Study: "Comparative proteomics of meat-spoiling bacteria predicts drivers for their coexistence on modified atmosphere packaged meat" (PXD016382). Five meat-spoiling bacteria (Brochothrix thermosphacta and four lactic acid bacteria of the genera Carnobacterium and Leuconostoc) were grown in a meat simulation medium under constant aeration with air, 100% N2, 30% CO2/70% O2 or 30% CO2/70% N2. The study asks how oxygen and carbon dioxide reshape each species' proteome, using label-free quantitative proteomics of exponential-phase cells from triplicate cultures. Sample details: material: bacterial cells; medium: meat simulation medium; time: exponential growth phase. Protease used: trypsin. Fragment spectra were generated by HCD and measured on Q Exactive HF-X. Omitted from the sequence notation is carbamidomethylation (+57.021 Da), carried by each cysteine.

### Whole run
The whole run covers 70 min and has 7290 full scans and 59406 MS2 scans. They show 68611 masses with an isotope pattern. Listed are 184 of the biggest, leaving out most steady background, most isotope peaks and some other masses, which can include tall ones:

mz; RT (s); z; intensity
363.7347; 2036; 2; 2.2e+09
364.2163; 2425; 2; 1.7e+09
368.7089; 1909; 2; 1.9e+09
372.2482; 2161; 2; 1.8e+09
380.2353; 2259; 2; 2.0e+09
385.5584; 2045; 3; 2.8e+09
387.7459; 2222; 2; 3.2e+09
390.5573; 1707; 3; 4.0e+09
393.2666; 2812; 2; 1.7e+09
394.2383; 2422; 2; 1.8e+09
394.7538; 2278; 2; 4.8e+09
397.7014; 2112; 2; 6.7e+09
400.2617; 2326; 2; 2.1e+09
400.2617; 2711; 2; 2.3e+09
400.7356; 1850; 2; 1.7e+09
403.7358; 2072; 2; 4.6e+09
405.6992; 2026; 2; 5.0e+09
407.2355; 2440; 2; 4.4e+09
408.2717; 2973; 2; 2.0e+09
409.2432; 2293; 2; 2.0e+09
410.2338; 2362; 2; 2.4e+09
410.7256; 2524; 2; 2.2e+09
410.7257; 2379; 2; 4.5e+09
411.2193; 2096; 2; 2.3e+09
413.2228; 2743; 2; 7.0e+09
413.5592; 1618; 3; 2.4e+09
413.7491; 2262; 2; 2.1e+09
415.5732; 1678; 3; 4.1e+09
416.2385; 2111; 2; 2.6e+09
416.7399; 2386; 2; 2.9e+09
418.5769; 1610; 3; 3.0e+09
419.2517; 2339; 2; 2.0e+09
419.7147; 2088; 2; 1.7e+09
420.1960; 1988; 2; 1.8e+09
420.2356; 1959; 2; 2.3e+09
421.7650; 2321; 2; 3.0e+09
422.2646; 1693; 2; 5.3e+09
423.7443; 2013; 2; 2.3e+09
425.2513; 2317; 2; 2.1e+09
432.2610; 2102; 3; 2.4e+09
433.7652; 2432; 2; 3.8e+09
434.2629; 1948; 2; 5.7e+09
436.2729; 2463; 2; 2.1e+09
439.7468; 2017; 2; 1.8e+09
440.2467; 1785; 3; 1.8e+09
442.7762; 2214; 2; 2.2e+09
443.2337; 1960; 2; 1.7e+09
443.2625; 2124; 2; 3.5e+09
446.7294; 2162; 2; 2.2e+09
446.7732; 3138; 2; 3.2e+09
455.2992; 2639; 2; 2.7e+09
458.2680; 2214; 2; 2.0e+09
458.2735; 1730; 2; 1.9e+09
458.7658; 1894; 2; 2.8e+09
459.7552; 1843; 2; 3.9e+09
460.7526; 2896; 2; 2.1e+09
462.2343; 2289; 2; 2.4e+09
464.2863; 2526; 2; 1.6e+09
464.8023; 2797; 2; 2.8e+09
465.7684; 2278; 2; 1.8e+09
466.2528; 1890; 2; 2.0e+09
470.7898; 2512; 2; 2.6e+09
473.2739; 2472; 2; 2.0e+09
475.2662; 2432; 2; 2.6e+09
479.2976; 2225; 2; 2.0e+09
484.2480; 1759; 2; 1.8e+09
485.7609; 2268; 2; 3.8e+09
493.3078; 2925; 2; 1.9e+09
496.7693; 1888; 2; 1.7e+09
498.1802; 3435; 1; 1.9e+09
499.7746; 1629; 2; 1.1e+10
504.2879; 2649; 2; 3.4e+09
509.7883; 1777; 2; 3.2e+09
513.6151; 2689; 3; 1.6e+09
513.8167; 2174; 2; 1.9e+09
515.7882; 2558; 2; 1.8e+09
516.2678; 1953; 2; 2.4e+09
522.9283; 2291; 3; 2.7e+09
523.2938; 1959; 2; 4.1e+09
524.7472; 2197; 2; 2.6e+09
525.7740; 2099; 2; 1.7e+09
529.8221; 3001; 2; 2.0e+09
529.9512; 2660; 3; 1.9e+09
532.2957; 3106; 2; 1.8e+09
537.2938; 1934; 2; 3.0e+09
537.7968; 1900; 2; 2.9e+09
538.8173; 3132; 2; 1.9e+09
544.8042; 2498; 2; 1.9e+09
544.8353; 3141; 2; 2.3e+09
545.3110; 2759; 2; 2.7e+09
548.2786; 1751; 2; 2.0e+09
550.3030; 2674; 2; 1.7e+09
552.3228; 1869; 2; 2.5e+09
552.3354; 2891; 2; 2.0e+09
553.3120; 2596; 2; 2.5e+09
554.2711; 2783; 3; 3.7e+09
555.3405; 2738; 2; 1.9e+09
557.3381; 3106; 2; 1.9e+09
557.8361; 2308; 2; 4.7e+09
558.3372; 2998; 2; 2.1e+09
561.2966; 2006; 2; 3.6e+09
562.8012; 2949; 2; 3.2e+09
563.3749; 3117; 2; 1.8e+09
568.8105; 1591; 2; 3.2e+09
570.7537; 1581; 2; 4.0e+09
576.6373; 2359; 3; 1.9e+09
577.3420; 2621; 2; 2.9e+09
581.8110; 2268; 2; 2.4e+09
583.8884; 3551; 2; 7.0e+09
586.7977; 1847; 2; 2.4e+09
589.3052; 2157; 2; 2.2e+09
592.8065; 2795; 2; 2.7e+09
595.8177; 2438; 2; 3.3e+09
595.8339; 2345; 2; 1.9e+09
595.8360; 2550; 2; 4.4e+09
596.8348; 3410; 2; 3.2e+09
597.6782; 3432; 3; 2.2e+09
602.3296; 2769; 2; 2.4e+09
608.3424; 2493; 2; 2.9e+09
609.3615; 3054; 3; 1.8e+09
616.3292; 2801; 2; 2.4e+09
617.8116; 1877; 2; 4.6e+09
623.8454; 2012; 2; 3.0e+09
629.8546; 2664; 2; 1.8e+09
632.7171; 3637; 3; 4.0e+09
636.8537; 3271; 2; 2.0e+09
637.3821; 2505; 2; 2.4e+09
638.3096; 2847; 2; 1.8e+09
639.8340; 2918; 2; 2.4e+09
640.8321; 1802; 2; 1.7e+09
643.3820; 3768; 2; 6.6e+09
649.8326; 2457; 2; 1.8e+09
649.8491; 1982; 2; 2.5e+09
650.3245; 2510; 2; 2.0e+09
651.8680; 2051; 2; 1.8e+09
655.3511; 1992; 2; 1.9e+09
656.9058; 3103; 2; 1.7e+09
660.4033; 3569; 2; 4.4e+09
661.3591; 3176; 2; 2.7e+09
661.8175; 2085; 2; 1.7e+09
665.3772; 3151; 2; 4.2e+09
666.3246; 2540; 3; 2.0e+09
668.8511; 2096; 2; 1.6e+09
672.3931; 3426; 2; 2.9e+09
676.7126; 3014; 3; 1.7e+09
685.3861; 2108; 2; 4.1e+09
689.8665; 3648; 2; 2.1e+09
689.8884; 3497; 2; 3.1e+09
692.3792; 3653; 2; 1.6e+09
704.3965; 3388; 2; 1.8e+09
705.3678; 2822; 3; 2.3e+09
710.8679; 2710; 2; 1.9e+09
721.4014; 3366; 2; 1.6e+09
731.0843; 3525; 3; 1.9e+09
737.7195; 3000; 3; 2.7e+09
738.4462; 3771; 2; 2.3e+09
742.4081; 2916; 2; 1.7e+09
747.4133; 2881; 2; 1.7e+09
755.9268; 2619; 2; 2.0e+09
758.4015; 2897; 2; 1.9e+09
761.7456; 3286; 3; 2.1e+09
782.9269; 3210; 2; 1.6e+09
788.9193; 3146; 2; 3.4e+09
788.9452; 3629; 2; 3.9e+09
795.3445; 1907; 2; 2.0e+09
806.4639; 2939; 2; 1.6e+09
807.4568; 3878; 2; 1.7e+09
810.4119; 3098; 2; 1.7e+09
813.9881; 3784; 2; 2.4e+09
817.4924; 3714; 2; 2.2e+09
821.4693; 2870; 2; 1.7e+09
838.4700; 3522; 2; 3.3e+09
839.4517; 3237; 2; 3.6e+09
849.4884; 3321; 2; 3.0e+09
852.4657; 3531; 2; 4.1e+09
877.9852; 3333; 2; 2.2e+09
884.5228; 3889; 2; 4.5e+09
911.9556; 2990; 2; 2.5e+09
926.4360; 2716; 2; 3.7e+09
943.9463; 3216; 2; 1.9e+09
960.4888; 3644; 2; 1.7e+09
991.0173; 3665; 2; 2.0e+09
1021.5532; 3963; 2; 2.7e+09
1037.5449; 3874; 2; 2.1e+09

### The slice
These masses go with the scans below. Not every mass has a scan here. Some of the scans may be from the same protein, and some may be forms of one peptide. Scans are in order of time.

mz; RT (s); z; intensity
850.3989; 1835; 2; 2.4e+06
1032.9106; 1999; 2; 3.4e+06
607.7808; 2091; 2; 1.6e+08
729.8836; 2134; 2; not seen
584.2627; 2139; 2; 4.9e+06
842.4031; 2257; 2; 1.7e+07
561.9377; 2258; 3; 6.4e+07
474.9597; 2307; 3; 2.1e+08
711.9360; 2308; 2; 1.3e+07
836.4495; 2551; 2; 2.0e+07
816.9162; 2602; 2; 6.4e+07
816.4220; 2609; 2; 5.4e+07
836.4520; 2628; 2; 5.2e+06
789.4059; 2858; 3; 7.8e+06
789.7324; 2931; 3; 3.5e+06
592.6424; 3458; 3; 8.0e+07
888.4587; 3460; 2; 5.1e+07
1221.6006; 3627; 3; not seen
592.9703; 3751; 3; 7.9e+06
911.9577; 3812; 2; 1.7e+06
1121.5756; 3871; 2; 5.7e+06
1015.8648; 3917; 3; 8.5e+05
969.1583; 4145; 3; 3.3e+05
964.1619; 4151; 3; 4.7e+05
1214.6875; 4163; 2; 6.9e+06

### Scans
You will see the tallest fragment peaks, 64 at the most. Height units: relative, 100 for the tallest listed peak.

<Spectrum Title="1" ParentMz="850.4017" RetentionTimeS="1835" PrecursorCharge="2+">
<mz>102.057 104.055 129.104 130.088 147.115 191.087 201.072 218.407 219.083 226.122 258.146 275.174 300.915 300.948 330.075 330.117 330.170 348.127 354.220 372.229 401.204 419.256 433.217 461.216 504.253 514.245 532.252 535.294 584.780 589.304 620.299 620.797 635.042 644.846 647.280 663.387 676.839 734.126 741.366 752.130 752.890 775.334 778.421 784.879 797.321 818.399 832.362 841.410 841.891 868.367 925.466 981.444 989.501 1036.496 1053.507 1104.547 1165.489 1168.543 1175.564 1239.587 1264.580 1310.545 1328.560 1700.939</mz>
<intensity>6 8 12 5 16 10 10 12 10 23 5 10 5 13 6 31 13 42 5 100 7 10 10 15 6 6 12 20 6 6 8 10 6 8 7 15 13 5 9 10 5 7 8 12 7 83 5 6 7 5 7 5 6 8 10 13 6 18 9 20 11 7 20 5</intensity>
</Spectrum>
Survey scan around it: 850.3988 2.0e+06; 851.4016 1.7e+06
Ions assigned: y1 +K = 147.12, y2 +Q = 275.17, y3 +P = 372.23, y4 +Y = 535.29, y5 +K = 663.39, y6 +D = 778.42, y7 +M[Oxidation] = 925.47, y8 +Q = 1053.51, y9 +D = 1168.54, y9 2+ = 584.78, y10 +A = 1239.59, y10 2+ = 620.30, y11 2+ +L = 676.84, y12 2+ +E = 741.37, y13 2+ +S = 784.88, b2 +MS = 219.08, b3 +E = 348.13, b4 +L = 461.22, b5 +A = 532.25, b6 +D = 647.28, b7 +Q = 775.33, b10 +M[Oxidation]DK = 1165.49, b11 +Y = 1328.56, y1-H2O = 129.10, y1-NH3 = 130.09, y2-NH3 = 258.15, y3-H2O = 354.22, y8-NH3 = 1036.50, y9-CH4SO = 1104.55, b2-H2O = 201.07, b3-H2O = 330.12, b5-H2O = 514.25, b11-H2O = 1310.55, a2 = 191.09, a4 = 433.22, a5 = 504.25, prec-CH4SO 2+ = 818.40, prec-NH3 2+ = 841.89, int. PQ = 226.12, int. SEL = 330.17, imm E = 102.06, imm M = 104.06, y10 2+ isotope = 620.80
Suggested sequence: MSELADQM[Oxidation]DKYPQK (99%)

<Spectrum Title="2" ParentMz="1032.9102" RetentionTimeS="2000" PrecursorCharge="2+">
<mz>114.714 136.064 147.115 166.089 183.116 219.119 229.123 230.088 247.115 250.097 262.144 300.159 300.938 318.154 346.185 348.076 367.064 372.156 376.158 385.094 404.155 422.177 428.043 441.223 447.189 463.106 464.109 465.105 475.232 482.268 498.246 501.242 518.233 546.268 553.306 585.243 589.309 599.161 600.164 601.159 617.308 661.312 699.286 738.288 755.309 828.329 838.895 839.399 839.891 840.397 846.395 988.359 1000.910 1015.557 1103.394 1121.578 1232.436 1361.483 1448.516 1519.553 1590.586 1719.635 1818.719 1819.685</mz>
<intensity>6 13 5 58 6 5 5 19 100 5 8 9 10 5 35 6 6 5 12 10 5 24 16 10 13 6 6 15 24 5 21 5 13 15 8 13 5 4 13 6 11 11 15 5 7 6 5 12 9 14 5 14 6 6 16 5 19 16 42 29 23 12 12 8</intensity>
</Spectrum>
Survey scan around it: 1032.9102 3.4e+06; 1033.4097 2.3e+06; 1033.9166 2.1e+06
Ions assigned: y1 +K = 147.12, y2 +D = 262.14, y3 +C = 422.18, y4 +Y = 585.24, y5 +N = 699.29, y6 +E = 828.33, y7 +C = 988.36, y8 +D = 1103.39, y9 +E = 1232.44, y10 +E = 1361.48, y11 +S = 1448.52, y12 +A = 1519.55, y13 +A = 1590.59, y14 +E = 1719.64, y15 +V = 1818.72, b2 +VM[Oxidation] = 247.12, b3 +V = 346.19, b4 +E = 475.23, b5 +A = 546.27, b6 +A = 617.31, b2-CH4SO = 183.12, b5-CH4SO = 482.27, b6-CH4SO = 553.31, a2 = 219.12, a6 = 589.31, prec-CH4SO 2+ = 1000.91, int. VE = 229.12, int. VEA = 300.16, int. M[Oxidation]VE = 376.16
Suggested sequence: VM[Oxidation]VEAASEEDCENYCDK (99%)

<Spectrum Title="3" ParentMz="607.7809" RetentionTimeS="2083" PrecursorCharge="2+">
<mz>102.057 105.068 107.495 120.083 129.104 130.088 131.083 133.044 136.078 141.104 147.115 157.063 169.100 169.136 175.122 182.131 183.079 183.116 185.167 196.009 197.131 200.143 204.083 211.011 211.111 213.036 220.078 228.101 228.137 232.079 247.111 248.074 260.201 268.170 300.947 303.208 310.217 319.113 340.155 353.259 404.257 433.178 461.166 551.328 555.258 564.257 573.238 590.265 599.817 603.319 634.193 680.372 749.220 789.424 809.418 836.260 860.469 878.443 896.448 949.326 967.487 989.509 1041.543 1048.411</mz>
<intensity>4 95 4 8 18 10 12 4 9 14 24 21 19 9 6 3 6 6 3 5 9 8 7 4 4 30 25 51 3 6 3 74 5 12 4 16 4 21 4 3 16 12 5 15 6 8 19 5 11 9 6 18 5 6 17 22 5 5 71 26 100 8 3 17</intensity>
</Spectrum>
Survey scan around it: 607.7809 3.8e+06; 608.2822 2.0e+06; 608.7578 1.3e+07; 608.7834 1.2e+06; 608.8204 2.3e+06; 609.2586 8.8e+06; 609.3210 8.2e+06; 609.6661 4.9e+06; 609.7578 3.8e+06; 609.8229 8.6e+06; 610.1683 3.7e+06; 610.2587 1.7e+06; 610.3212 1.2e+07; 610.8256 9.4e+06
Ions assigned: y1 +K = 147.12, y3 +GV = 303.21, y4 +T = 404.26, y5 +F = 551.33, y6 +E = 680.37, y7 +E = 809.42, y8 +S = 896.45, y9 +A = 967.49, b2 +SC = 248.07, b3 +A = 319.11, y1-H2O = 129.10, y1-NH3 = 130.09, y8-H2O = 878.44, y10-H2O 2+ = 555.26, a2 = 220.08, int. CA-CO = 204.08, int. CA = 232.08, imm E = 102.06, imm F = 120.08, imm C(cam) = 133.04
Suggested sequence: SCASEEFTGVK (99%)

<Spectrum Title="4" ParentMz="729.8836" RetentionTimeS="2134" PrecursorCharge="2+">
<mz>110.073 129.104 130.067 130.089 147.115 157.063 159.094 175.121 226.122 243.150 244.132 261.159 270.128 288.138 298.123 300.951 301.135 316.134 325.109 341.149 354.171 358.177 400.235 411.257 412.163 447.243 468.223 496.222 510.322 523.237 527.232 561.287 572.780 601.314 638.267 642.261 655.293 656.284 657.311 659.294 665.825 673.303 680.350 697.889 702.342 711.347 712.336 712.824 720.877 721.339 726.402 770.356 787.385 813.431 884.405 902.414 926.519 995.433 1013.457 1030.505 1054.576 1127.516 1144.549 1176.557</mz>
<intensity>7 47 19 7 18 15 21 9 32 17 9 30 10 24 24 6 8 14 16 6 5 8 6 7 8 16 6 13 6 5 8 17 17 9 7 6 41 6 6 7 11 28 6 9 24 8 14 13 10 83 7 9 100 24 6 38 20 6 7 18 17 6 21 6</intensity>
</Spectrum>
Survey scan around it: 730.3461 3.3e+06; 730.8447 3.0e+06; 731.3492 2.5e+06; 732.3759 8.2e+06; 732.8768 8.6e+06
Ions assigned: y1 +R = 175.12, y3 +HV = 411.26, y4 +V = 510.32, y6 +TD = 726.40, y7 +S = 813.43, y8 +L = 926.52, y10 +GA = 1054.58, y11 2+ +M[Oxidation] = 601.31, y13 2+ +GT = 680.35, b11-H2O = 1030.51, a2 = 129.10, prec-H2O 2+ = 720.88, imm H = 110.07
Suggested sequence: VGTM[Oxidation]GALSTDVHVR (99%)
Another precursor seems to contribute: EWNKDPENWNK [z=2] - y1 = 147.12, y2 = 261.16, b2 = 316.13, y3 = 447.24, y4 = 561.29, b5 = 673.30, b6 = 770.36, y6 = 787.39, y7 = 902.41, y9 = 1144.55

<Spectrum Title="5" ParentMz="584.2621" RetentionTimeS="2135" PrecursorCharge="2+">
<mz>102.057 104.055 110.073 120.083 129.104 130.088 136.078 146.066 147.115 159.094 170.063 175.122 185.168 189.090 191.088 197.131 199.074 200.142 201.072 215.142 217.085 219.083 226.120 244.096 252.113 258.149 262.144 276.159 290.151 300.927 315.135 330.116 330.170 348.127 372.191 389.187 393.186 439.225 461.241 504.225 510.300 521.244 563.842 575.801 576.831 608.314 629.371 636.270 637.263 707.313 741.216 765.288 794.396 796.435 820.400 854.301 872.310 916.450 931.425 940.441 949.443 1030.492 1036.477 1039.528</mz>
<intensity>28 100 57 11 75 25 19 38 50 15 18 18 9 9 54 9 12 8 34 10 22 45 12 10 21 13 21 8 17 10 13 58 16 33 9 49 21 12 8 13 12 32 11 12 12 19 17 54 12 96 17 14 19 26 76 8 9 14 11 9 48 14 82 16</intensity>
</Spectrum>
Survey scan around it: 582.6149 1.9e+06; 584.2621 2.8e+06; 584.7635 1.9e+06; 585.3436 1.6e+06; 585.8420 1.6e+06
Against scan 1, this peptide measures about 532.28 Da lighter. Shared peaks include scan 1's b2, b3 and y1. Moved by the same mass: that scan's y7 to 393.19 (y3 here), y9 to 636.27 (y5 here), y10 to 707.31 (y6 here).
Ions assigned: y1 +K = 147.12, y2 +D = 262.14, y3 +M = 393.19, y4 +Q = 521.24, y5 +D = 636.27, y6 +A = 707.31, y7 +L = 820.40, y8 +E = 949.44, y9 +S = 1036.48, b2 +MS = 219.08, b3 +E = 348.13, y1-H2O = 129.10, y1-NH3 = 130.09, y8-H2O = 931.43, b2-H2O = 201.07, b3-H2O = 330.12, a2 = 191.09, int. SE-CO = 189.09, int. SE-H2O = 199.07, int. SE = 217.09, int. DQ = 244.10, int. ADQ = 315.14, int. SEL = 330.17, imm E = 102.06, imm M = 104.06
Suggested sequence: MSELADQMDK (99%)

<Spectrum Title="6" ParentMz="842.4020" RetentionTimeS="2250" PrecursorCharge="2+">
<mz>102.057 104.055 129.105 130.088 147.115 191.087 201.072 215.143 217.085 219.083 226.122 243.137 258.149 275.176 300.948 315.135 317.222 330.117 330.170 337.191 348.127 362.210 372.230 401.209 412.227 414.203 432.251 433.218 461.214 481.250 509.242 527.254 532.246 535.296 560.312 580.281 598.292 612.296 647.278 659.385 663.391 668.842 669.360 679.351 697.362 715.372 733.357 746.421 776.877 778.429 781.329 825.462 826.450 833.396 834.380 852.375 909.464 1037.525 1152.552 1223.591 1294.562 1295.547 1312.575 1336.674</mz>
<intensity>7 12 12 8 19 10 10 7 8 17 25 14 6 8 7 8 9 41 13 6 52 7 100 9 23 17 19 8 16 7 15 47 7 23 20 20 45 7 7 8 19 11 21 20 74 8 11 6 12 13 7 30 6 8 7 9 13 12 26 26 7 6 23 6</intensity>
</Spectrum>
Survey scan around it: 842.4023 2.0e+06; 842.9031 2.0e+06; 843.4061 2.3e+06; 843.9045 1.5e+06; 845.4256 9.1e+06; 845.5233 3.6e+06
Compared with scan 1, the neutral mass is about 16.00 Da lighter. The peaks in common include that scan's b4, b5, b6, y1, y2, y3, y4 and y5. Shifted by that mass: scan 1's b11 to 1312.58, y7 to 909.46, y8 to 1037.53, y9 to 1152.55, y10 to 1223.59.
Ions assigned: y1 +K = 147.12, y2 +Q = 275.18, y3 +P = 372.23, y4 +Y = 535.30, y5 +K = 663.39, y7 +MD = 909.46, y8 +Q = 1037.53, y9 +D = 1152.55, y10 +A = 1223.59, y10 2+ = 612.30, y11 +L = 1336.67, y11 2+ = 668.84, y12 2+ +E = 733.36, y13 2+ +S = 776.88, b2 +MS = 219.08, b3 +E = 348.13, b4 +L = 461.21, b5 +A = 532.25, b6 +D = 647.28, b11 = 1312.58, y1-H2O = 129.11, y1-NH3 = 130.09, y2-NH3 = 258.15, b2-H2O = 201.07, b3-H2O = 330.12, b11-H2O = 1294.56, b11-NH3 = 1295.55, a2 = 191.09, a4 = 433.22, prec-H2O 2+ = 833.40, int. EL-CO = 215.14, int. SE = 217.09, int. PQ = 226.12, int. EL = 243.14, int. ADQ = 315.14, int. SEL = 330.17, int. SELA = 401.21, imm E = 102.06, imm M = 104.06
Suggested sequence: MSELADQMDKYPQK (99%)

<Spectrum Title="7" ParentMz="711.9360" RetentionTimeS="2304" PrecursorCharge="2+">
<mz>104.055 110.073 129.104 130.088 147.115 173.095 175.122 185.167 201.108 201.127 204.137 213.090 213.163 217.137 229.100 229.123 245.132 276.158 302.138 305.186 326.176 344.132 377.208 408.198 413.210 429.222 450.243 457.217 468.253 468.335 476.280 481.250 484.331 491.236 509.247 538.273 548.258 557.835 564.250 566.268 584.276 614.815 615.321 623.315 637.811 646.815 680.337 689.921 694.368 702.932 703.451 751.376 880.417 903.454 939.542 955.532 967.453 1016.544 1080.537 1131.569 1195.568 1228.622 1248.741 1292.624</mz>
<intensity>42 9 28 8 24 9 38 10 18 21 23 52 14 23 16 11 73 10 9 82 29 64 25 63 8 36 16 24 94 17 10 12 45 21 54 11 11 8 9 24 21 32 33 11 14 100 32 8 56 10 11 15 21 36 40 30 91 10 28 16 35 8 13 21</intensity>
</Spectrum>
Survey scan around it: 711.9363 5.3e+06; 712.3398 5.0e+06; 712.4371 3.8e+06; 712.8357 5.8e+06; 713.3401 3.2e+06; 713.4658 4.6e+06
Ions assigned: y1 +R = 175.12, y4 +PLV = 484.33, y9 = 955.53, b2 +VL = 213.16, b4 +VR = 468.34, b9 = 939.54, b12 +PLV = 1248.74, a2 = 185.17, prec-H2O 2+ = 702.93
Suggested sequence: VLVRPSGTEPLVR (90%)
Another precursor seems to contribute: MPDISEQM[Oxidation]VTEK [z=2] - y1 = 147.12, y2 = 276.16, b3 = 344.13, y3 = 377.21, b4 = 457.22, y4 = 476.28, y5 = 623.32, y6 = 751.38, y7 = 880.42, y8 = 967.45, y9 = 1080.54, y10 = 1195.57, y11 = 1292.62

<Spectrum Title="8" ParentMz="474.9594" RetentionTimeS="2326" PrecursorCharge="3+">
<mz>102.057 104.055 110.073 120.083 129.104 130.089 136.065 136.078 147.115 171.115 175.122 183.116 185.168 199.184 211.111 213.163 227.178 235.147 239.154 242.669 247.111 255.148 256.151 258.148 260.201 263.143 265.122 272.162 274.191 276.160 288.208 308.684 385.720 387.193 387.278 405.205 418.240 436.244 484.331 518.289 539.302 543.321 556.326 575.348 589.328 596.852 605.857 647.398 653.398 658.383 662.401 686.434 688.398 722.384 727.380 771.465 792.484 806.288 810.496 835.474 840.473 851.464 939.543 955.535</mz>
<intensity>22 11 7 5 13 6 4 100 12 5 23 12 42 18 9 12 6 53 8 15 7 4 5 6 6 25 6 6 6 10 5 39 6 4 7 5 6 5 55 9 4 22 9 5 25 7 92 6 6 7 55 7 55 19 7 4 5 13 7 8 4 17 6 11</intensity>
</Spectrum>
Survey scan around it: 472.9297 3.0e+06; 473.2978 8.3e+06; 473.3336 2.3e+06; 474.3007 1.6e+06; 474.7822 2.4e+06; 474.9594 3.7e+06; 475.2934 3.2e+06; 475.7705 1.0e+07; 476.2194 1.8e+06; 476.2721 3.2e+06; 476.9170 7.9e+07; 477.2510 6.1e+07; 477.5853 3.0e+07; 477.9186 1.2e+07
Same neutral mass as scan 7, at another charge and at about the same time. Recurring here: scan 7's b2, b9, y1, y4 and y9.
Ions assigned: y1 +R = 175.12, y2 +V = 274.19, y3 +L = 387.28, y4 +P = 484.33, y4 2+ = 242.67, y9 = 955.54, y10 2+ +R = 556.33, y11 2+ +V = 605.86, y12 2+ +L = 662.40, b2 +VL = 213.16, b8 = 810.50, b9 +E = 939.54, b11 2+ +PL = 575.35, y8-H2O = 840.47, y11-H2O 2+ = 596.85, y12-H2O 2+ = 653.40, b8-H2O = 792.48, a2 = 185.17, imm E = 102.06
Suggested sequence: VLVRPSGTEPLVR (99%)
Another precursor seems to contribute: VYVALEEK [z=2] - y1 = 147.12, b2 = 263.14, y2 = 276.16, y3 = 405.21, y4 = 518.29, y5 = 589.33, y6 = 688.40, y7 = 851.46

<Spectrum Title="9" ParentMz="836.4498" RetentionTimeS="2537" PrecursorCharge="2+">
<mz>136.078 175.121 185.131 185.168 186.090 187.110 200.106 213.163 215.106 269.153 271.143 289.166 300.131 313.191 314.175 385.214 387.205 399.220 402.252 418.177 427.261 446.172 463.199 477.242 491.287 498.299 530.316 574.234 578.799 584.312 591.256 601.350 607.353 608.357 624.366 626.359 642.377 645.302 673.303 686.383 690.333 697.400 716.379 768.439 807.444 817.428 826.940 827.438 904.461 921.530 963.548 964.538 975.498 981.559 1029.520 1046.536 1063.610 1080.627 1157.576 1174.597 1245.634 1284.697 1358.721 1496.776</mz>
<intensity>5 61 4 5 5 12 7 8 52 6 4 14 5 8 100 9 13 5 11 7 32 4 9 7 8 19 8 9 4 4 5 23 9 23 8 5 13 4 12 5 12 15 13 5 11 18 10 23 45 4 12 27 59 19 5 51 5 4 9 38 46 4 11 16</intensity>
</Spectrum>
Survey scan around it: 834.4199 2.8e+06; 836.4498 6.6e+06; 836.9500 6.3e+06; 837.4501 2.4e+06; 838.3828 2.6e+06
Ions assigned: y1 +R = 175.12, y2 +N = 289.17, y3 +I = 402.25, y4 +Q = 530.32, y5 +A = 601.35, y6 +D = 716.38, y7 +T = 817.43, y8 +S = 904.46, y9 +A = 975.50, y10 +A = 1046.54, y11 +Q = 1174.60, y12 +A = 1245.63, y13 +I = 1358.72, b2 +DV = 215.11, b3 +V = 314.18, b4 +I = 427.26, b5 +A = 498.30, b6 +Q = 626.36, b7 +A = 697.40, b8 +A = 768.44, y10-NH3 = 1029.52, y11-NH3 = 1157.58, y11-H2O 2+ = 578.80, a2 = 187.11, prec-H2O 2+ = 827.44, int. IA = 185.13, int. VI-CO = 185.17, int. AQ = 200.11, int. VI = 213.16, int. AQA = 271.14, int. IAQ = 313.19
Suggested sequence: DVVIAQAASTDAQINR (99%)

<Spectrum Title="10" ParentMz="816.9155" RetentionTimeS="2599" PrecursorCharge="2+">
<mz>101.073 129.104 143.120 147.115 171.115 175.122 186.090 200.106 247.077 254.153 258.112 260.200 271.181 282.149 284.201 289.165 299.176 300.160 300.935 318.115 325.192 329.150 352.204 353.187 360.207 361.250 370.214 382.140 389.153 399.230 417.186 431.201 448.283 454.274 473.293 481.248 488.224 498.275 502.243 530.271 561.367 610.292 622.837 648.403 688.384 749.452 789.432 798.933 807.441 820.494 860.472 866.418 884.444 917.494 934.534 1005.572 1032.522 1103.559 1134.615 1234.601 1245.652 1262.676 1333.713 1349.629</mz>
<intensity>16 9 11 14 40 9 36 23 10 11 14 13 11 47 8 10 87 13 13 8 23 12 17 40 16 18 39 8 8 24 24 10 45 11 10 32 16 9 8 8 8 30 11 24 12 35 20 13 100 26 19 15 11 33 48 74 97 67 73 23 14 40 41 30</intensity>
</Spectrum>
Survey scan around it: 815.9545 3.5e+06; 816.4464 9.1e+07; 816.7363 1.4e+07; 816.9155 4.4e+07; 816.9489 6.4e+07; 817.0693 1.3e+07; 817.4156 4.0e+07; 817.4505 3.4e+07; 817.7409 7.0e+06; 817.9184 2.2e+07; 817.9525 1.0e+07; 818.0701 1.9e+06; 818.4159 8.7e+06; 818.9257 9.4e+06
Ions assigned: y1 +R = 175.12, y2 +N = 289.17, y3 +A = 360.21, y4 +L = 473.29, y6 +SQ = 688.38, y7 +T = 789.43, y8 +A = 860.47, y9 +G = 917.49, y10 +N[Deamidated] = 1032.52, y11 +A = 1103.56, y12 +M = 1234.60, y13 +D = 1349.63, b2 +VA = 171.12, b3 +I = 284.20, b4 +D = 399.23, b5 +M = 530.27, a2 = 143.12, int. LAN = 299.18, int. AID = 300.16, int. DMA = 318.12, int. AIDM = 431.20, imm Q = 101.07
Suggested sequence: VAIDMAN[Deamidated]GATSQLANR (99%)

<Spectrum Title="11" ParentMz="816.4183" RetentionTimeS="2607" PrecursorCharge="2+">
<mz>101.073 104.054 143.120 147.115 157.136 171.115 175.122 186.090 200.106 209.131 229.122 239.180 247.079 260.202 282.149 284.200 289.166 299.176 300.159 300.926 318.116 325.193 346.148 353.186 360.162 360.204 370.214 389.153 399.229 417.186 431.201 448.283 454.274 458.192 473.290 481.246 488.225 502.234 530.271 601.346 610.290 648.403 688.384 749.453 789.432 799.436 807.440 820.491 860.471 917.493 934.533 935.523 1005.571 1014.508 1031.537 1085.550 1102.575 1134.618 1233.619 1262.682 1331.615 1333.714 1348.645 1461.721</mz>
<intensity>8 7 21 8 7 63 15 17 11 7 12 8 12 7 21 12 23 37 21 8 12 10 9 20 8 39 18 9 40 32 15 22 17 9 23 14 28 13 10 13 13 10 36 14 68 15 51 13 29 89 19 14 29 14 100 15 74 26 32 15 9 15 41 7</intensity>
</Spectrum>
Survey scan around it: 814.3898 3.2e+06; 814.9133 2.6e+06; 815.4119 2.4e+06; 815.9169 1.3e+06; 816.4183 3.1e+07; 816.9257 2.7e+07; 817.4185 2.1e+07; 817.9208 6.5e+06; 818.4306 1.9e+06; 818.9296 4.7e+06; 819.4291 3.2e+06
Against scan 10, this peptide measures about 0.99 Da lighter. Shared peaks include scan 10's y1, y2, y3, y4, y6, y7, y8 and y9. Shifted by that mass: scan 10's y10 to 1031.54, y11 to 1102.58, y12 to 1233.62, y13 to 1348.65.
Ions assigned: y1 +R = 175.12, y2 +N = 289.17, y3 +A = 360.20, y4 +L = 473.29, y5 +Q = 601.35, y6 +S = 688.38, y7 +T = 789.43, y8 +A = 860.47, y9 +G = 917.49, y10 +N = 1031.54, y11 +A = 1102.58, y12 +M = 1233.62, y13 +D = 1348.65, y14 +I = 1461.72, b2 +VA = 171.12, b3 +I = 284.20, b4 +D = 399.23, b5 +M = 530.27, y10-NH3 = 1014.51, y11-NH3 = 1085.55, y13-NH3 = 1331.62, a2 = 143.12, int. ID = 229.12, int. DM = 247.08, int. AID = 300.16, int. DMA = 318.12, int. IDM = 360.16, int. AIDM = 431.20, imm Q = 101.07, imm M = 104.05
Suggested sequence: VAIDMANGATSQLANR (90%)
Another precursor seems to contribute: QGLAQEANATSISTLK [z=2] - y1 = 147.12, b2 = 186.09, y2 = 260.20, b3 = 299.18, b4 = 370.21, y4 = 448.28, y6 = 648.40, y7 = 749.45, y8 = 820.49, y9 = 934.53, y10 = 1005.57, y11 = 1134.62, y12 = 1262.68, y13 = 1333.71

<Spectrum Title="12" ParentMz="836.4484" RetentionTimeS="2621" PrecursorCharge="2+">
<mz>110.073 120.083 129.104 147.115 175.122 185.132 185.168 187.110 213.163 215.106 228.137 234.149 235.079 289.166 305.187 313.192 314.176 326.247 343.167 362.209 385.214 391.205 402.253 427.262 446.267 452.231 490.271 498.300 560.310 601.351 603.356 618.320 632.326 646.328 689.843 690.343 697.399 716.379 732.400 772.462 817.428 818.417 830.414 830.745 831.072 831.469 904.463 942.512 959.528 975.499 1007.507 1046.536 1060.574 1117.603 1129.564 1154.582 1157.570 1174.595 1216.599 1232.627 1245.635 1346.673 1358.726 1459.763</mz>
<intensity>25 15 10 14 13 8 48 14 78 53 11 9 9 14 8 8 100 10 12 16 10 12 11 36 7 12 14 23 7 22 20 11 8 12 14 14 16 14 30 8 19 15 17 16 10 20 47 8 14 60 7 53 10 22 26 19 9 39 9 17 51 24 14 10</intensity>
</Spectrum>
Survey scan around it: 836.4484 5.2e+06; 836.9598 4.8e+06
Same precursor as scan 9. Shared peaks include scan 9's y6, y7, y8, y9, y10, y11, y12 and y13.
Ions assigned: y1 +R = 175.12, y2 +N = 289.17, y3 +I = 402.25, y5 +AQ = 601.35, y6 +D = 716.38, y7 +T = 817.43, y8 +S = 904.46, y9 +A = 975.50, y10 +A = 1046.54, y11 +Q = 1174.60, y12 +A = 1245.64, y13 +I = 1358.73, b2 +DV = 215.11, b3 +V = 314.18, b4 +I = 427.26, b5 +A = 498.30, b7 +QA = 697.40, y11-NH3 = 1157.57, a2 = 187.11, int. IA = 185.13, int. IN = 228.14, int. IAQ = 313.19
Suggested sequence: DVVIAQAASTDAQINR (99%)
Another precursor seems to contribute: VLLNDGTQVELQNTK [z=2] - y1 = 147.12, b2 = 213.16, b3 = 326.25, y3 = 362.21, y4 = 490.27, y5 = 603.36, y6 = 732.40, y7 = 831.47, y8 = 959.53, y9 = 1060.57, y10 = 1117.60, y11 = 1232.63, y12 = 1346.67, y13 = 1459.76

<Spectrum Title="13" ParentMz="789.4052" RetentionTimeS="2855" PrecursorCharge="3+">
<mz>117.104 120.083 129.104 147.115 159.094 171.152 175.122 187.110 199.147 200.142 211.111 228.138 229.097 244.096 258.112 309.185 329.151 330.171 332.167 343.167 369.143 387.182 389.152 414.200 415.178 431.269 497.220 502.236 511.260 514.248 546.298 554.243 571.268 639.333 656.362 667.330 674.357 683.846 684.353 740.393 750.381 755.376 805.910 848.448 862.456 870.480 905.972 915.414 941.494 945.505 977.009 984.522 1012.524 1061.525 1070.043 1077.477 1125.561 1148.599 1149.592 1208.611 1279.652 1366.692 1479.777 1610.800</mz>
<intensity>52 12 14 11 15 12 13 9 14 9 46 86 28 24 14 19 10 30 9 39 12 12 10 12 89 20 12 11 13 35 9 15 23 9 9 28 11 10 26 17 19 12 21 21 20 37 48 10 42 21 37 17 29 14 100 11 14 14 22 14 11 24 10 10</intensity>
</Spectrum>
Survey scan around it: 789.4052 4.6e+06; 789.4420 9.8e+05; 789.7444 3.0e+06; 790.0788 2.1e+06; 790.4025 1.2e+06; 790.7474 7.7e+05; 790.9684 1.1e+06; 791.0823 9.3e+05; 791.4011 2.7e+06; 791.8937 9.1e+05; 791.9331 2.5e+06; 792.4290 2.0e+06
Ions assigned: y1 +K = 147.12, y4 +NGI = 431.27, y5 +D = 546.30, y6 +Q = 674.36, y8 +PV = 870.48, y9 +N = 984.52, y11 +SH = 1208.61, y12 +A = 1279.65, y13 +S = 1366.69, y13 2+ = 683.85, y14 +I = 1479.78, y14 2+ = 740.39, y15 +M = 1610.80, y15 2+ = 805.91, y16 2+ +I = 862.46, y17 2+ +S = 905.97, y18 2+ +A = 941.49, y19 2+ +A = 977.01, y20 2+ +A = 1012.52, y21 2+ +D = 1070.04, b2 +VQ = 228.14, b3 +D = 343.17, b4 +A = 414.20, y1-H2O = 129.10, y21-NH3 2+ = 1061.53, y22-NH3 2+ = 1125.56, b2-NH3 = 211.11, a2 = 200.14, int. QD = 244.10, int. DAA = 258.11, int. DAAA = 329.15, int. SIM = 332.17
Suggested sequence: VQDAAASIMISASHNPVQDNGIK (90%)

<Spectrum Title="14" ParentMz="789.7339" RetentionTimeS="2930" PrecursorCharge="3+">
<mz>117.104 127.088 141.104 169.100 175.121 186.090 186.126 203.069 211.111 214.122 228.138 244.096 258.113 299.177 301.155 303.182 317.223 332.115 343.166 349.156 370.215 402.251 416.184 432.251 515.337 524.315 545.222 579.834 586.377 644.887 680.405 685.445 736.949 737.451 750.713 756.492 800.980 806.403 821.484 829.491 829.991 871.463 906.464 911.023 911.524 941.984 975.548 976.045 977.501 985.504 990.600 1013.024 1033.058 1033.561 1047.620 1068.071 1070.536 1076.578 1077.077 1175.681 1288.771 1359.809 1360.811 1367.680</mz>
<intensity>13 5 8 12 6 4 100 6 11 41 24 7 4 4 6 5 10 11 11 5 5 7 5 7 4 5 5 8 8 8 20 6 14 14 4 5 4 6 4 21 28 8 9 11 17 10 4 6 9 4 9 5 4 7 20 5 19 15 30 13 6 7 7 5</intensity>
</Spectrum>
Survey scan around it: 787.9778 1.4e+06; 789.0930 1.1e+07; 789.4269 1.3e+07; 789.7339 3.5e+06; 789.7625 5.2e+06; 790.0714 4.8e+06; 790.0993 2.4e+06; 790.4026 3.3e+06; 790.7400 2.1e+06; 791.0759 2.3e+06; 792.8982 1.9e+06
Compared with scan 13, this peptide measures about 0.99 Da heavier. The peaks in common include scan 13's b2 and b3. Moved by the same mass, divided by the ion's charge: that scan's y4 to 432.25, y8 to 871.46, y9 to 985.50, y13 to 1367.68, y15 2+ to 806.40.
Ions assigned: y3 +GIK = 317.22, y4 +N[Deamidated] = 432.25, y8 = 871.46, y9 +N = 985.50, y13 = 1367.68, y15 2+ +MI = 806.40, y17 2+ +SI = 906.46, y18 2+ +A = 941.98, y19 2+ +A = 977.50, y20 2+ +A = 1013.02, y21 2+ +D = 1070.54, b2 +VQ = 228.14, b3 +D = 343.17, b2-NH3 = 211.11
Suggested sequence: VQDAAASIMISASHNPVQDN[Deamidated]GIK (98%)

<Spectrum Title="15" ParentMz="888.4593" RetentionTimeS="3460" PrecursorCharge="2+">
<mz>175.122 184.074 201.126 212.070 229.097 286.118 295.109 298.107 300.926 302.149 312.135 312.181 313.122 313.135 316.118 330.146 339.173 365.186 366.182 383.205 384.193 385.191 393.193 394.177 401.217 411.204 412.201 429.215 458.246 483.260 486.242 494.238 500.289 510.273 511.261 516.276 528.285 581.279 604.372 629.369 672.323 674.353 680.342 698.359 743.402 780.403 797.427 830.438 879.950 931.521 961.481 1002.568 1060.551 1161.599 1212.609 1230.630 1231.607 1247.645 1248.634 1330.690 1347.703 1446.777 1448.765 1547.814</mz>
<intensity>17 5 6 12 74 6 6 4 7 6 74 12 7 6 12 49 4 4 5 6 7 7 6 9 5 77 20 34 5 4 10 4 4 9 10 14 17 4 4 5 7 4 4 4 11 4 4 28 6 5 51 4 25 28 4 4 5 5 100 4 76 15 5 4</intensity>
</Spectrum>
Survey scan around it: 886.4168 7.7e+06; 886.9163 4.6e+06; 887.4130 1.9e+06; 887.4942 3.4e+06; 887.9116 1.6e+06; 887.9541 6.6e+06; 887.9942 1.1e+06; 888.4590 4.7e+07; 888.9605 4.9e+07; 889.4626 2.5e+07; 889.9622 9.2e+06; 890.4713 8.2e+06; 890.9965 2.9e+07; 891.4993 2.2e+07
Ions assigned: y1 +R = 175.12, y2 +H = 312.18, y4 +GF = 516.28, y6 +NL = 743.40, y7 +S = 830.44, y8 +M = 961.48, y9 +V = 1060.55, y10 +T = 1161.60, y11 +S = 1248.63, y12 +V = 1347.70, y12 2+ = 674.35, y13 +V = 1446.78, y14 +T = 1547.81, b2 +NN = 229.10, b3 +T = 330.15, b4 +V = 429.22, b5 +V = 528.29, y11-H2O = 1230.63, y11-NH3 = 1231.61, b2-NH3 = 212.07, b3-H2O = 312.14, b3-NH3 = 313.12, b4-H2O = 411.20, b5-H2O = 510.27, b5-NH3 = 511.26, b7-H2O = 698.36, b8-H2O = 797.43, a3 = 302.15, a4 = 401.22, a5 = 500.29, prec-NH3 2+ = 879.95, int. TV = 201.13
Suggested sequence: NNTVVSTVMSNLGFHR (99%)

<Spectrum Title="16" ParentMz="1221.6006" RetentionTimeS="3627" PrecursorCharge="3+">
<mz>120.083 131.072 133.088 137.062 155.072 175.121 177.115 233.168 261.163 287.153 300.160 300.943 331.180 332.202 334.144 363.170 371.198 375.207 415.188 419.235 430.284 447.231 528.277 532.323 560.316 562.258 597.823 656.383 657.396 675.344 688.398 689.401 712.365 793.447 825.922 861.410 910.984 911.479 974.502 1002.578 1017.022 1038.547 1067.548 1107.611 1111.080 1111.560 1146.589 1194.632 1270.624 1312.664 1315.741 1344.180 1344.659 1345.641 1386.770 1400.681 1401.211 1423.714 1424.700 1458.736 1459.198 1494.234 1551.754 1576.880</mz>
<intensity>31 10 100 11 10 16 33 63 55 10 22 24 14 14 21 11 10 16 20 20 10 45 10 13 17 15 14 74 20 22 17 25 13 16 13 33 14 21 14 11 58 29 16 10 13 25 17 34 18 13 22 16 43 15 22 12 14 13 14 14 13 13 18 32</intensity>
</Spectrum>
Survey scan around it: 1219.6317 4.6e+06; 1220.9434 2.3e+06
Ions assigned: y1 +R = 175.12, y4 +ALA = 430.28, y6 +PE = 656.38, y7 +H = 793.45, y10 +GST = 1038.55, y12 +GV = 1194.63, y12 2+ = 597.82, y14 +ND = 1423.71, y14 2+ = 712.37, y16 2+ +NI = 825.92, y18 2+ +GL = 910.98, y20 2+ +PD = 1017.02, y21 2+ +T = 1067.55, y23 2+ +AS = 1146.59, y25 2+ +TM[Oxidation] = 1270.62, b2 +LF = 261.16, b3 +A = 332.20, b4 +D = 447.23, b5 +L = 560.32, b6 +D = 675.34, b8 +AD = 861.41, b9 +I = 974.50, b30 2+ = 1551.75, a2 = 233.17, a4 = 419.24, a5 = 532.32, int. ADL = 300.16, int. FAD = 334.14, int. ADLD = 415.19, imm F = 120.08, y18 2+ isotope = 911.48
Suggested sequence: LFADLDADIFTM[Oxidation]ASTPDGLNINDGVGSTHPEALAR selected as M+2 (99%)

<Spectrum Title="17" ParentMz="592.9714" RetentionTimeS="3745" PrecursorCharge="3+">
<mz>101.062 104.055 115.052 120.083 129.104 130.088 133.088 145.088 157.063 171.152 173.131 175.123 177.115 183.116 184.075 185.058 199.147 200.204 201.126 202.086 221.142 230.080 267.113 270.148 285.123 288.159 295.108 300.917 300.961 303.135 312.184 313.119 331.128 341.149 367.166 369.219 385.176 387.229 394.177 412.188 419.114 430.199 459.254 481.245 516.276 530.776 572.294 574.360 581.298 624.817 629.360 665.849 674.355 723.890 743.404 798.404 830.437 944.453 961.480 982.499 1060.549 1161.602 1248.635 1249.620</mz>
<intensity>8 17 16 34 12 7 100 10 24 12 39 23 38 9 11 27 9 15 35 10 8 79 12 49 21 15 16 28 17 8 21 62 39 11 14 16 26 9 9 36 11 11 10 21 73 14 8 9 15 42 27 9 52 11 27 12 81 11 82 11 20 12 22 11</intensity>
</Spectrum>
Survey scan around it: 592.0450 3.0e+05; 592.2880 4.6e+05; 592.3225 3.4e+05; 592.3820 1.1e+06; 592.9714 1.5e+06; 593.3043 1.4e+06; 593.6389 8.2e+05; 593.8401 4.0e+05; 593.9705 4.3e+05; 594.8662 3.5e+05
Compared with scan 15, the neutral mass is about 0.99 Da heavier. Shared peaks include scan 15's y4, y6, y7, y8, y9, y10, y11 and y12 2+. Shifted by that mass: scan 15's b2 to 230.08, b3 to 331.13, b4 to 430.20.
Ions assigned: y1 +R = 175.12, y2 +H = 312.18, y3 +F = 459.25, y4 +G = 516.28, y5 +L = 629.36, y6 +N = 743.40, y7 +S = 830.44, y8 +M = 961.48, y8 2+ = 481.25, y9 +V = 1060.55, y9 2+ = 530.78, y10 +T = 1161.60, y10 2+ = 581.30, y11 +S = 1248.64, y11 2+ = 624.82, y12 2+ +V = 674.36, y13 2+ +V = 723.89, b2 +N[Deamidated]N = 230.08, b3 +T = 331.13, b4 +V = 430.20, y8-NH3 = 944.45, y10-H2O 2+ = 572.29, y12-NH3 2+ = 665.85, b3-H2O = 313.12, b4-H2O = 412.19, b8-H2O = 798.40, a2 = 202.09, a3 = 303.14, int. VV-CO = 171.15, int. TV-CO = 173.13, int. TV-H2O = 183.12, int. VV = 199.15, int. TV = 201.13, int. VST-H2O = 270.15, int. VST = 288.16, int. TVVS = 387.23, imm M = 104.06, imm F = 120.08
Suggested sequence: N[Deamidated]NTVVSTVMSNLGFHR (60%); else NN[Deamidated]TVVSTVMSNLGFHR (35%)
Too few site-determining ions to place the modification firmly.

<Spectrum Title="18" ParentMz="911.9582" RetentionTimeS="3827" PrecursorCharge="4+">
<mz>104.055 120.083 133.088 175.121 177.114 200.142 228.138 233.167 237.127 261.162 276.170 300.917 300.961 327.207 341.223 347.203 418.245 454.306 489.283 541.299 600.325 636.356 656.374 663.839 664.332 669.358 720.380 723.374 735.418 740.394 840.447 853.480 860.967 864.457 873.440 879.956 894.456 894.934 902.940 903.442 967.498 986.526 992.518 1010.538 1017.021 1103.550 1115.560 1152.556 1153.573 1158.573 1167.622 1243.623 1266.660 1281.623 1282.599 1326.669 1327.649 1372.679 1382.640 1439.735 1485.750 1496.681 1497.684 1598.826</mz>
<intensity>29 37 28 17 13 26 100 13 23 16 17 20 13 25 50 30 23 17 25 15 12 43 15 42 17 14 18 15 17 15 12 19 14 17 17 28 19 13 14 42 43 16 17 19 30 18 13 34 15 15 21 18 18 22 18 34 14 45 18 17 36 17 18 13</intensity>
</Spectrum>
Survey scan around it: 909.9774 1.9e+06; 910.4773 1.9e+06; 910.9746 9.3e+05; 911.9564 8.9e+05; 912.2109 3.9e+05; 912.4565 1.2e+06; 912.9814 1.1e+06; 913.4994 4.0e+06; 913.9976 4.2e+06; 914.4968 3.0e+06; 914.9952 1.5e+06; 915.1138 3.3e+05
Ions assigned: no assignments
Suggested sequence: none found

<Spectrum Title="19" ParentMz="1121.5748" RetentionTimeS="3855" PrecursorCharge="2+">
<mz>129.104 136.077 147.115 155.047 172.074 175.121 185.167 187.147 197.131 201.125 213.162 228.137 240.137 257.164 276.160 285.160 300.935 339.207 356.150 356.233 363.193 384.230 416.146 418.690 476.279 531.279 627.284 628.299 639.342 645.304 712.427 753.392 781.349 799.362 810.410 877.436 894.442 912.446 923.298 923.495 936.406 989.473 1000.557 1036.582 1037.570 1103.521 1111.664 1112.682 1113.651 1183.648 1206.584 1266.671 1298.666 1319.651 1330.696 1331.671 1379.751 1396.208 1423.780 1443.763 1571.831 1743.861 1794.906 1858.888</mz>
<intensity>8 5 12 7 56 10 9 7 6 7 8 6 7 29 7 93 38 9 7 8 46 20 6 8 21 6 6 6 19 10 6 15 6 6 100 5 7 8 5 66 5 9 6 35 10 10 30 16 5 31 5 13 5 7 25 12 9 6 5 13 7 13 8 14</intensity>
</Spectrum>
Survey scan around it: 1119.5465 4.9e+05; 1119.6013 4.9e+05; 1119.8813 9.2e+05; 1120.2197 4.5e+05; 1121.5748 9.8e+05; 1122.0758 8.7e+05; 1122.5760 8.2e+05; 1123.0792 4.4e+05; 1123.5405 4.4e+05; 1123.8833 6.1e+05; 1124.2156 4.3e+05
Ions assigned: y1 +K = 147.12, y2 +E = 276.16, y3 +S = 363.19, y4 +L = 476.28, y5 +Y = 639.34, y6 +N = 753.39, y7 +G = 810.41, y8 +I = 923.50, y9 +I = 1036.58, y10 +F = 1183.65, y11 +M[Oxidation] = 1330.70, y12 +L = 1443.76, y13 +Q = 1571.83, y15 +GD = 1743.86, y16 +D = 1858.89, b2 +GN = 172.07, b3 +I = 285.16, b4 +V = 384.23, b8 = 799.36, b9 +L = 912.45, b12 +M[Oxidation]FI = 1319.65, y1-H2O = 129.10, y16-CH4SO = 1794.91, b2-NH3 = 155.05, b8-H2O = 781.35, b9-H2O = 894.44, a3 = 257.16, a4 = 356.23, int. IV-CO = 185.17, int. LS = 201.13, int. IV = 213.16, int. NI = 228.14, int. DGDQ = 416.15, imm Y = 136.08
Suggested sequence: GNIVDGDQLM[Oxidation]FIIGNYLSEK (99%)

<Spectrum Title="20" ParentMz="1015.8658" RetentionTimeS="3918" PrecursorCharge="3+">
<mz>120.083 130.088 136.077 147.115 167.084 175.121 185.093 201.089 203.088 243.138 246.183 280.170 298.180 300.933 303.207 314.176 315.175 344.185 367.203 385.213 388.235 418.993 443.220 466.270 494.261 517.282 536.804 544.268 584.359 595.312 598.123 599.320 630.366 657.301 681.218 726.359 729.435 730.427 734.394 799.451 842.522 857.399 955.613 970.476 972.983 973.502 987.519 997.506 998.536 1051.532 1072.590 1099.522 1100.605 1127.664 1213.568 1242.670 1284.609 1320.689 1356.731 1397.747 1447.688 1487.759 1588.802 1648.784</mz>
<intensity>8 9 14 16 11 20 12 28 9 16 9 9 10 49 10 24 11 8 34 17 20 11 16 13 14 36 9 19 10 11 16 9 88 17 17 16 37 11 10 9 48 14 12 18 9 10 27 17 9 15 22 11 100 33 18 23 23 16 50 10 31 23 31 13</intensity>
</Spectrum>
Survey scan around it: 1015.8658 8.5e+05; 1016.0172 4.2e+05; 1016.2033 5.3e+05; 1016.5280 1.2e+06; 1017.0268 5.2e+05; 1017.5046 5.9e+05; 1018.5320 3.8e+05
Ions assigned: y1 +K = 147.12, y2 +V = 246.18, y3 +G = 303.21, y4 +Y = 466.27, y5 +E = 595.31, y6 +M = 726.36, y7 +M = 857.40, y8 +L = 970.48, y9 +E = 1099.52, y10 +N = 1213.57, y11 +A = 1284.61, y12 +Y = 1447.69, y17 2+ = 972.98, b5 = 584.36, b8 +GTG = 799.45, b10 +MG = 987.52, b10 2+ = 494.26, b11 +I = 1100.61, b12 2+ +P = 599.32, b14 +SI = 1397.75, b19 2+ = 973.50, y1-NH3 = 130.09, b15-NH3 2+ = 734.39, int. IPS-H2O = 280.17, int. IPS = 298.18, int. PSIS = 385.21, imm Y = 136.08
Suggested sequence: RISVQGTGMGIPSISIYANELMMEYGVK selected as M+1 (99%)

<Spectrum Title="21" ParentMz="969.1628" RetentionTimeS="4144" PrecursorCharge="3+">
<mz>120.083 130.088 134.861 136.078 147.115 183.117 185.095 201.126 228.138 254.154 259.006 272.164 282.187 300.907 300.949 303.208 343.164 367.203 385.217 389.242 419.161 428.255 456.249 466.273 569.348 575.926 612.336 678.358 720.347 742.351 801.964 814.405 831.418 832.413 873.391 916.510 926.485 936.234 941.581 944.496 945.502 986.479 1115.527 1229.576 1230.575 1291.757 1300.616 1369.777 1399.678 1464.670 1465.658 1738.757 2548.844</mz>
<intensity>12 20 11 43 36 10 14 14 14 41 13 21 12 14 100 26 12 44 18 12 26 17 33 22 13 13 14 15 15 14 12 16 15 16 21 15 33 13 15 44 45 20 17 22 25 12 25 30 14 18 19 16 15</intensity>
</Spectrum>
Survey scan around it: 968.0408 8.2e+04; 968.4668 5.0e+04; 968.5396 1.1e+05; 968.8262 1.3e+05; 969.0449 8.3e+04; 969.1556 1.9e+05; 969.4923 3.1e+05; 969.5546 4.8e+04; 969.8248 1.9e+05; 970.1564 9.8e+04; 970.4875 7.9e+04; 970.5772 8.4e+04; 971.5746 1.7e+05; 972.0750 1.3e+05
Ions assigned: y1 +K = 147.12, y3 +GV = 303.21, y4 +Y = 466.27, y6 +M[Oxidation]E = 742.35, y7 +M = 873.39, y8 +L = 986.48, y9 +E = 1115.53, y10 +N = 1229.58, y11 +A = 1300.62, y14 2+ +SIY = 832.41, b2 +IS = 201.13, b4 +VQ = 428.26, b9 = 831.42, b10 +I = 944.50, y1-NH3 = 130.09, y6-CH4SO = 678.36, y12-CH4SO = 1399.68, y23-NH3 2+ = 1230.58, b2-H2O = 183.12, b3-H2O = 282.19, b10-H2O = 926.49, a10 = 916.51, imm Y = 136.08, b10 isotope = 945.50
Suggested sequence: ISVQGTGMGIPSISIYANELMM[Oxidation]EYGVK selected as M+1 (95%)

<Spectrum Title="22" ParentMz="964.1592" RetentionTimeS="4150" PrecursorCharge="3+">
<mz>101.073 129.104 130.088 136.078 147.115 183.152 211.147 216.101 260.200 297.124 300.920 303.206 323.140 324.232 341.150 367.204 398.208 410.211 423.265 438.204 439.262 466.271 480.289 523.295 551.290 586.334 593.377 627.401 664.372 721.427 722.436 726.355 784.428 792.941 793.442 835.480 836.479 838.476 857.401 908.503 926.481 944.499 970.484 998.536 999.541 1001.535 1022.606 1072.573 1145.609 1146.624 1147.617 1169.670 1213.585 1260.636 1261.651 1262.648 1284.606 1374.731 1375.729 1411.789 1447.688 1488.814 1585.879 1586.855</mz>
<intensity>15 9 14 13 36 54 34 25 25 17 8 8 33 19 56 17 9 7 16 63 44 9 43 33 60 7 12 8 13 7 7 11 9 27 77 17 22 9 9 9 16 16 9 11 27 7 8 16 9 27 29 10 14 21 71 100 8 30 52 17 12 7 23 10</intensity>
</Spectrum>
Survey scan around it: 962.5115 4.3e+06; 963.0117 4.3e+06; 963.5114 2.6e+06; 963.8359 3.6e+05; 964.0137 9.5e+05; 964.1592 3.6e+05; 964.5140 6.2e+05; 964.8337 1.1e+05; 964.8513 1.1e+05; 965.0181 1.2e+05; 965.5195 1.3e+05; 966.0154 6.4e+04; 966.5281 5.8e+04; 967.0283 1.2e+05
Ions assigned: y1 +K = 147.12, y3 +GV = 303.21, y4 +Y = 466.27, y6 +ME = 726.36, y7 +M = 857.40, y8 +L = 970.48, y10 +NE = 1213.59, y11 +A = 1284.61, y12 +Y = 1447.69, b6 = 586.33, b10 = 944.50, y1-H2O = 129.10, y1-NH3 = 130.09, b10-H2O = 926.48, b16-H2O = 1586.86, imm Q = 101.07, imm Y = 136.08
Suggested sequence: ISVQGTGMGIPSISIYANELMMEYGVK selected as M+2 (90%)

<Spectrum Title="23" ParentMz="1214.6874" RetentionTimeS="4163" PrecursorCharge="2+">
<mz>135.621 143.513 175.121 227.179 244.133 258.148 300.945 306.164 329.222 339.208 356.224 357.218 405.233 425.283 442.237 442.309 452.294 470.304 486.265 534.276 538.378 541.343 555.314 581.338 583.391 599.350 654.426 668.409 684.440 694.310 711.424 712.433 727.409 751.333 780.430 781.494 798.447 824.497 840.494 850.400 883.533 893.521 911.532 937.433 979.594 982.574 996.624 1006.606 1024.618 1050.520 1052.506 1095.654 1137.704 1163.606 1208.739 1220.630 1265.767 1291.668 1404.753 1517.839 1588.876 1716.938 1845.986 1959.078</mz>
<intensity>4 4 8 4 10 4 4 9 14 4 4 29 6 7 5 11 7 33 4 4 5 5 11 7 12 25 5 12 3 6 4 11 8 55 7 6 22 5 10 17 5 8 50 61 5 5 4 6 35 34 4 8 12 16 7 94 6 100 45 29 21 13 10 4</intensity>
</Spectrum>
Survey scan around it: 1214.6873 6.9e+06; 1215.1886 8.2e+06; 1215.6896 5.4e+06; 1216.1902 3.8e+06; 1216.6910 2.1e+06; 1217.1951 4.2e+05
Ions assigned: y1 +R = 175.12, y2 +M = 306.16, y3 +V = 405.23, y4 +E = 534.28, y5 +C = 694.31, y6 +G = 751.33, y7 +V = 850.40, y8 +S = 937.43, y9 +I = 1050.52, y10 +L = 1163.61, y11 +G = 1220.63, y12 +A = 1291.67, y13 +I = 1404.75, y14 +L = 1517.84, y15 +A = 1588.88, y16 +Q = 1716.94, y17 +E = 1845.99, y18 +L = 1959.08, b3 +ISG = 258.15, b4 +V = 357.22, b5 +L = 470.30, b6 +L = 583.39, b7 +E = 712.43, b8 +Q = 840.49, b9 +A = 911.53, b10 +L = 1024.62, b11 +I = 1137.70, b12 +A = 1208.74, b13 +G = 1265.77, b4-H2O = 339.21, b5-H2O = 452.29, b9-H2O = 893.52, b10-H2O = 1006.61, a4 = 329.22, a5 = 442.31, a7 = 684.44, a9 = 883.53, a10 = 996.62, int. LL = 227.18, int. SGV = 244.13, int. LLE = 356.22, int. LEQA = 442.24
Suggested sequence: ISGVLLEQALIAGLISVGCEVMR (99%)

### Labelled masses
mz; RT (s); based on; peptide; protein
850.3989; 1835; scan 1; MSELADQM[Oxidation]DKYPQK; glmM
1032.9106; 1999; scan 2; VM[Oxidation]VEAASEEDCENYCDK; glmM
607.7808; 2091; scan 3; SCASEEFTGVK; glmM
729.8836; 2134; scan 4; VGTM[Oxidation]GALSTDVHVR; deoD
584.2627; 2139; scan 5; MSELADQMDK; glmM
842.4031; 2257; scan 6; MSELADQMDKYPQK; glmM
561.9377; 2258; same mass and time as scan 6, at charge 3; MSELADQMDKYPQK; glmM
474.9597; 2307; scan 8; VLVRPSGTEPLVR; glmM
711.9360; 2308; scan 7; VLVRPSGTEPLVR; glmM
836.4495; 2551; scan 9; DVVIAQAASTDAQINR; deoD
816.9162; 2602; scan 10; VAIDMAN[Deamidated]GATSQLANR; glmM
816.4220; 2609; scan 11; VAIDMANGATSQLANR; glmM
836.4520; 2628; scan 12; DVVIAQAASTDAQINR; deoD
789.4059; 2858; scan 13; VQDAAASIMISASHNPVQDNGIK; glmM
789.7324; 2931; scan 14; VQDAAASIMISASHNPVQDN[Deamidated]GIK; glmM
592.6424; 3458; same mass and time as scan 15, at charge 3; NNTVVSTVMSNLGFHR; glmM
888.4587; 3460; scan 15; NNTVVSTVMSNLGFHR; glmM
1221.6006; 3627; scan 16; LFADLDADIFTM[Oxidation]ASTPDGLNINDGVGSTHPEALAR selected as M+2; glmM
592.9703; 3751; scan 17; N[Deamidated]NTVVSTVMSNLGFHR (site uncertain); glmM
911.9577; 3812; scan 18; not assigned; -
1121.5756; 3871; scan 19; GNIVDGDQLM[Oxidation]FIIGNYLSEK; glmM
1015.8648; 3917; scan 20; RISVQGTGMGIPSISIYANELMMEYGVK selected as M+1; deoD
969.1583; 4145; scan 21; ISVQGTGMGIPSISIYANELMM[Oxidation]EYGVK selected as M+1; deoD
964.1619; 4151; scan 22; ISVQGTGMGIPSISIYANELMMEYGVK selected as M+2; deoD
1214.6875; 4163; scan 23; ISGVLLEQALIAGLISVGCEVMR; glmM

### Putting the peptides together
- Scans 1, 2, 3, 5, 6, 7, 8, 10, 11, 13, 14, 15, 16, 17, 19 and 23: 11 peptides of Phosphoglucosamine mutase (glmM, A0A1D2JTH2). These scans cover residues 53-75, 90-112, 167-228, 255-274, 279-294, 361-374 and 409-438 of its 449 residues.
- Scans 4, 9, 12, 20, 21 and 22: 4 peptides of Purine nucleoside phosphorylase DeoD-type (deoD, A0A1D2K8X1). These scans cover residues 56-83 and 88-117 of its 235 residues.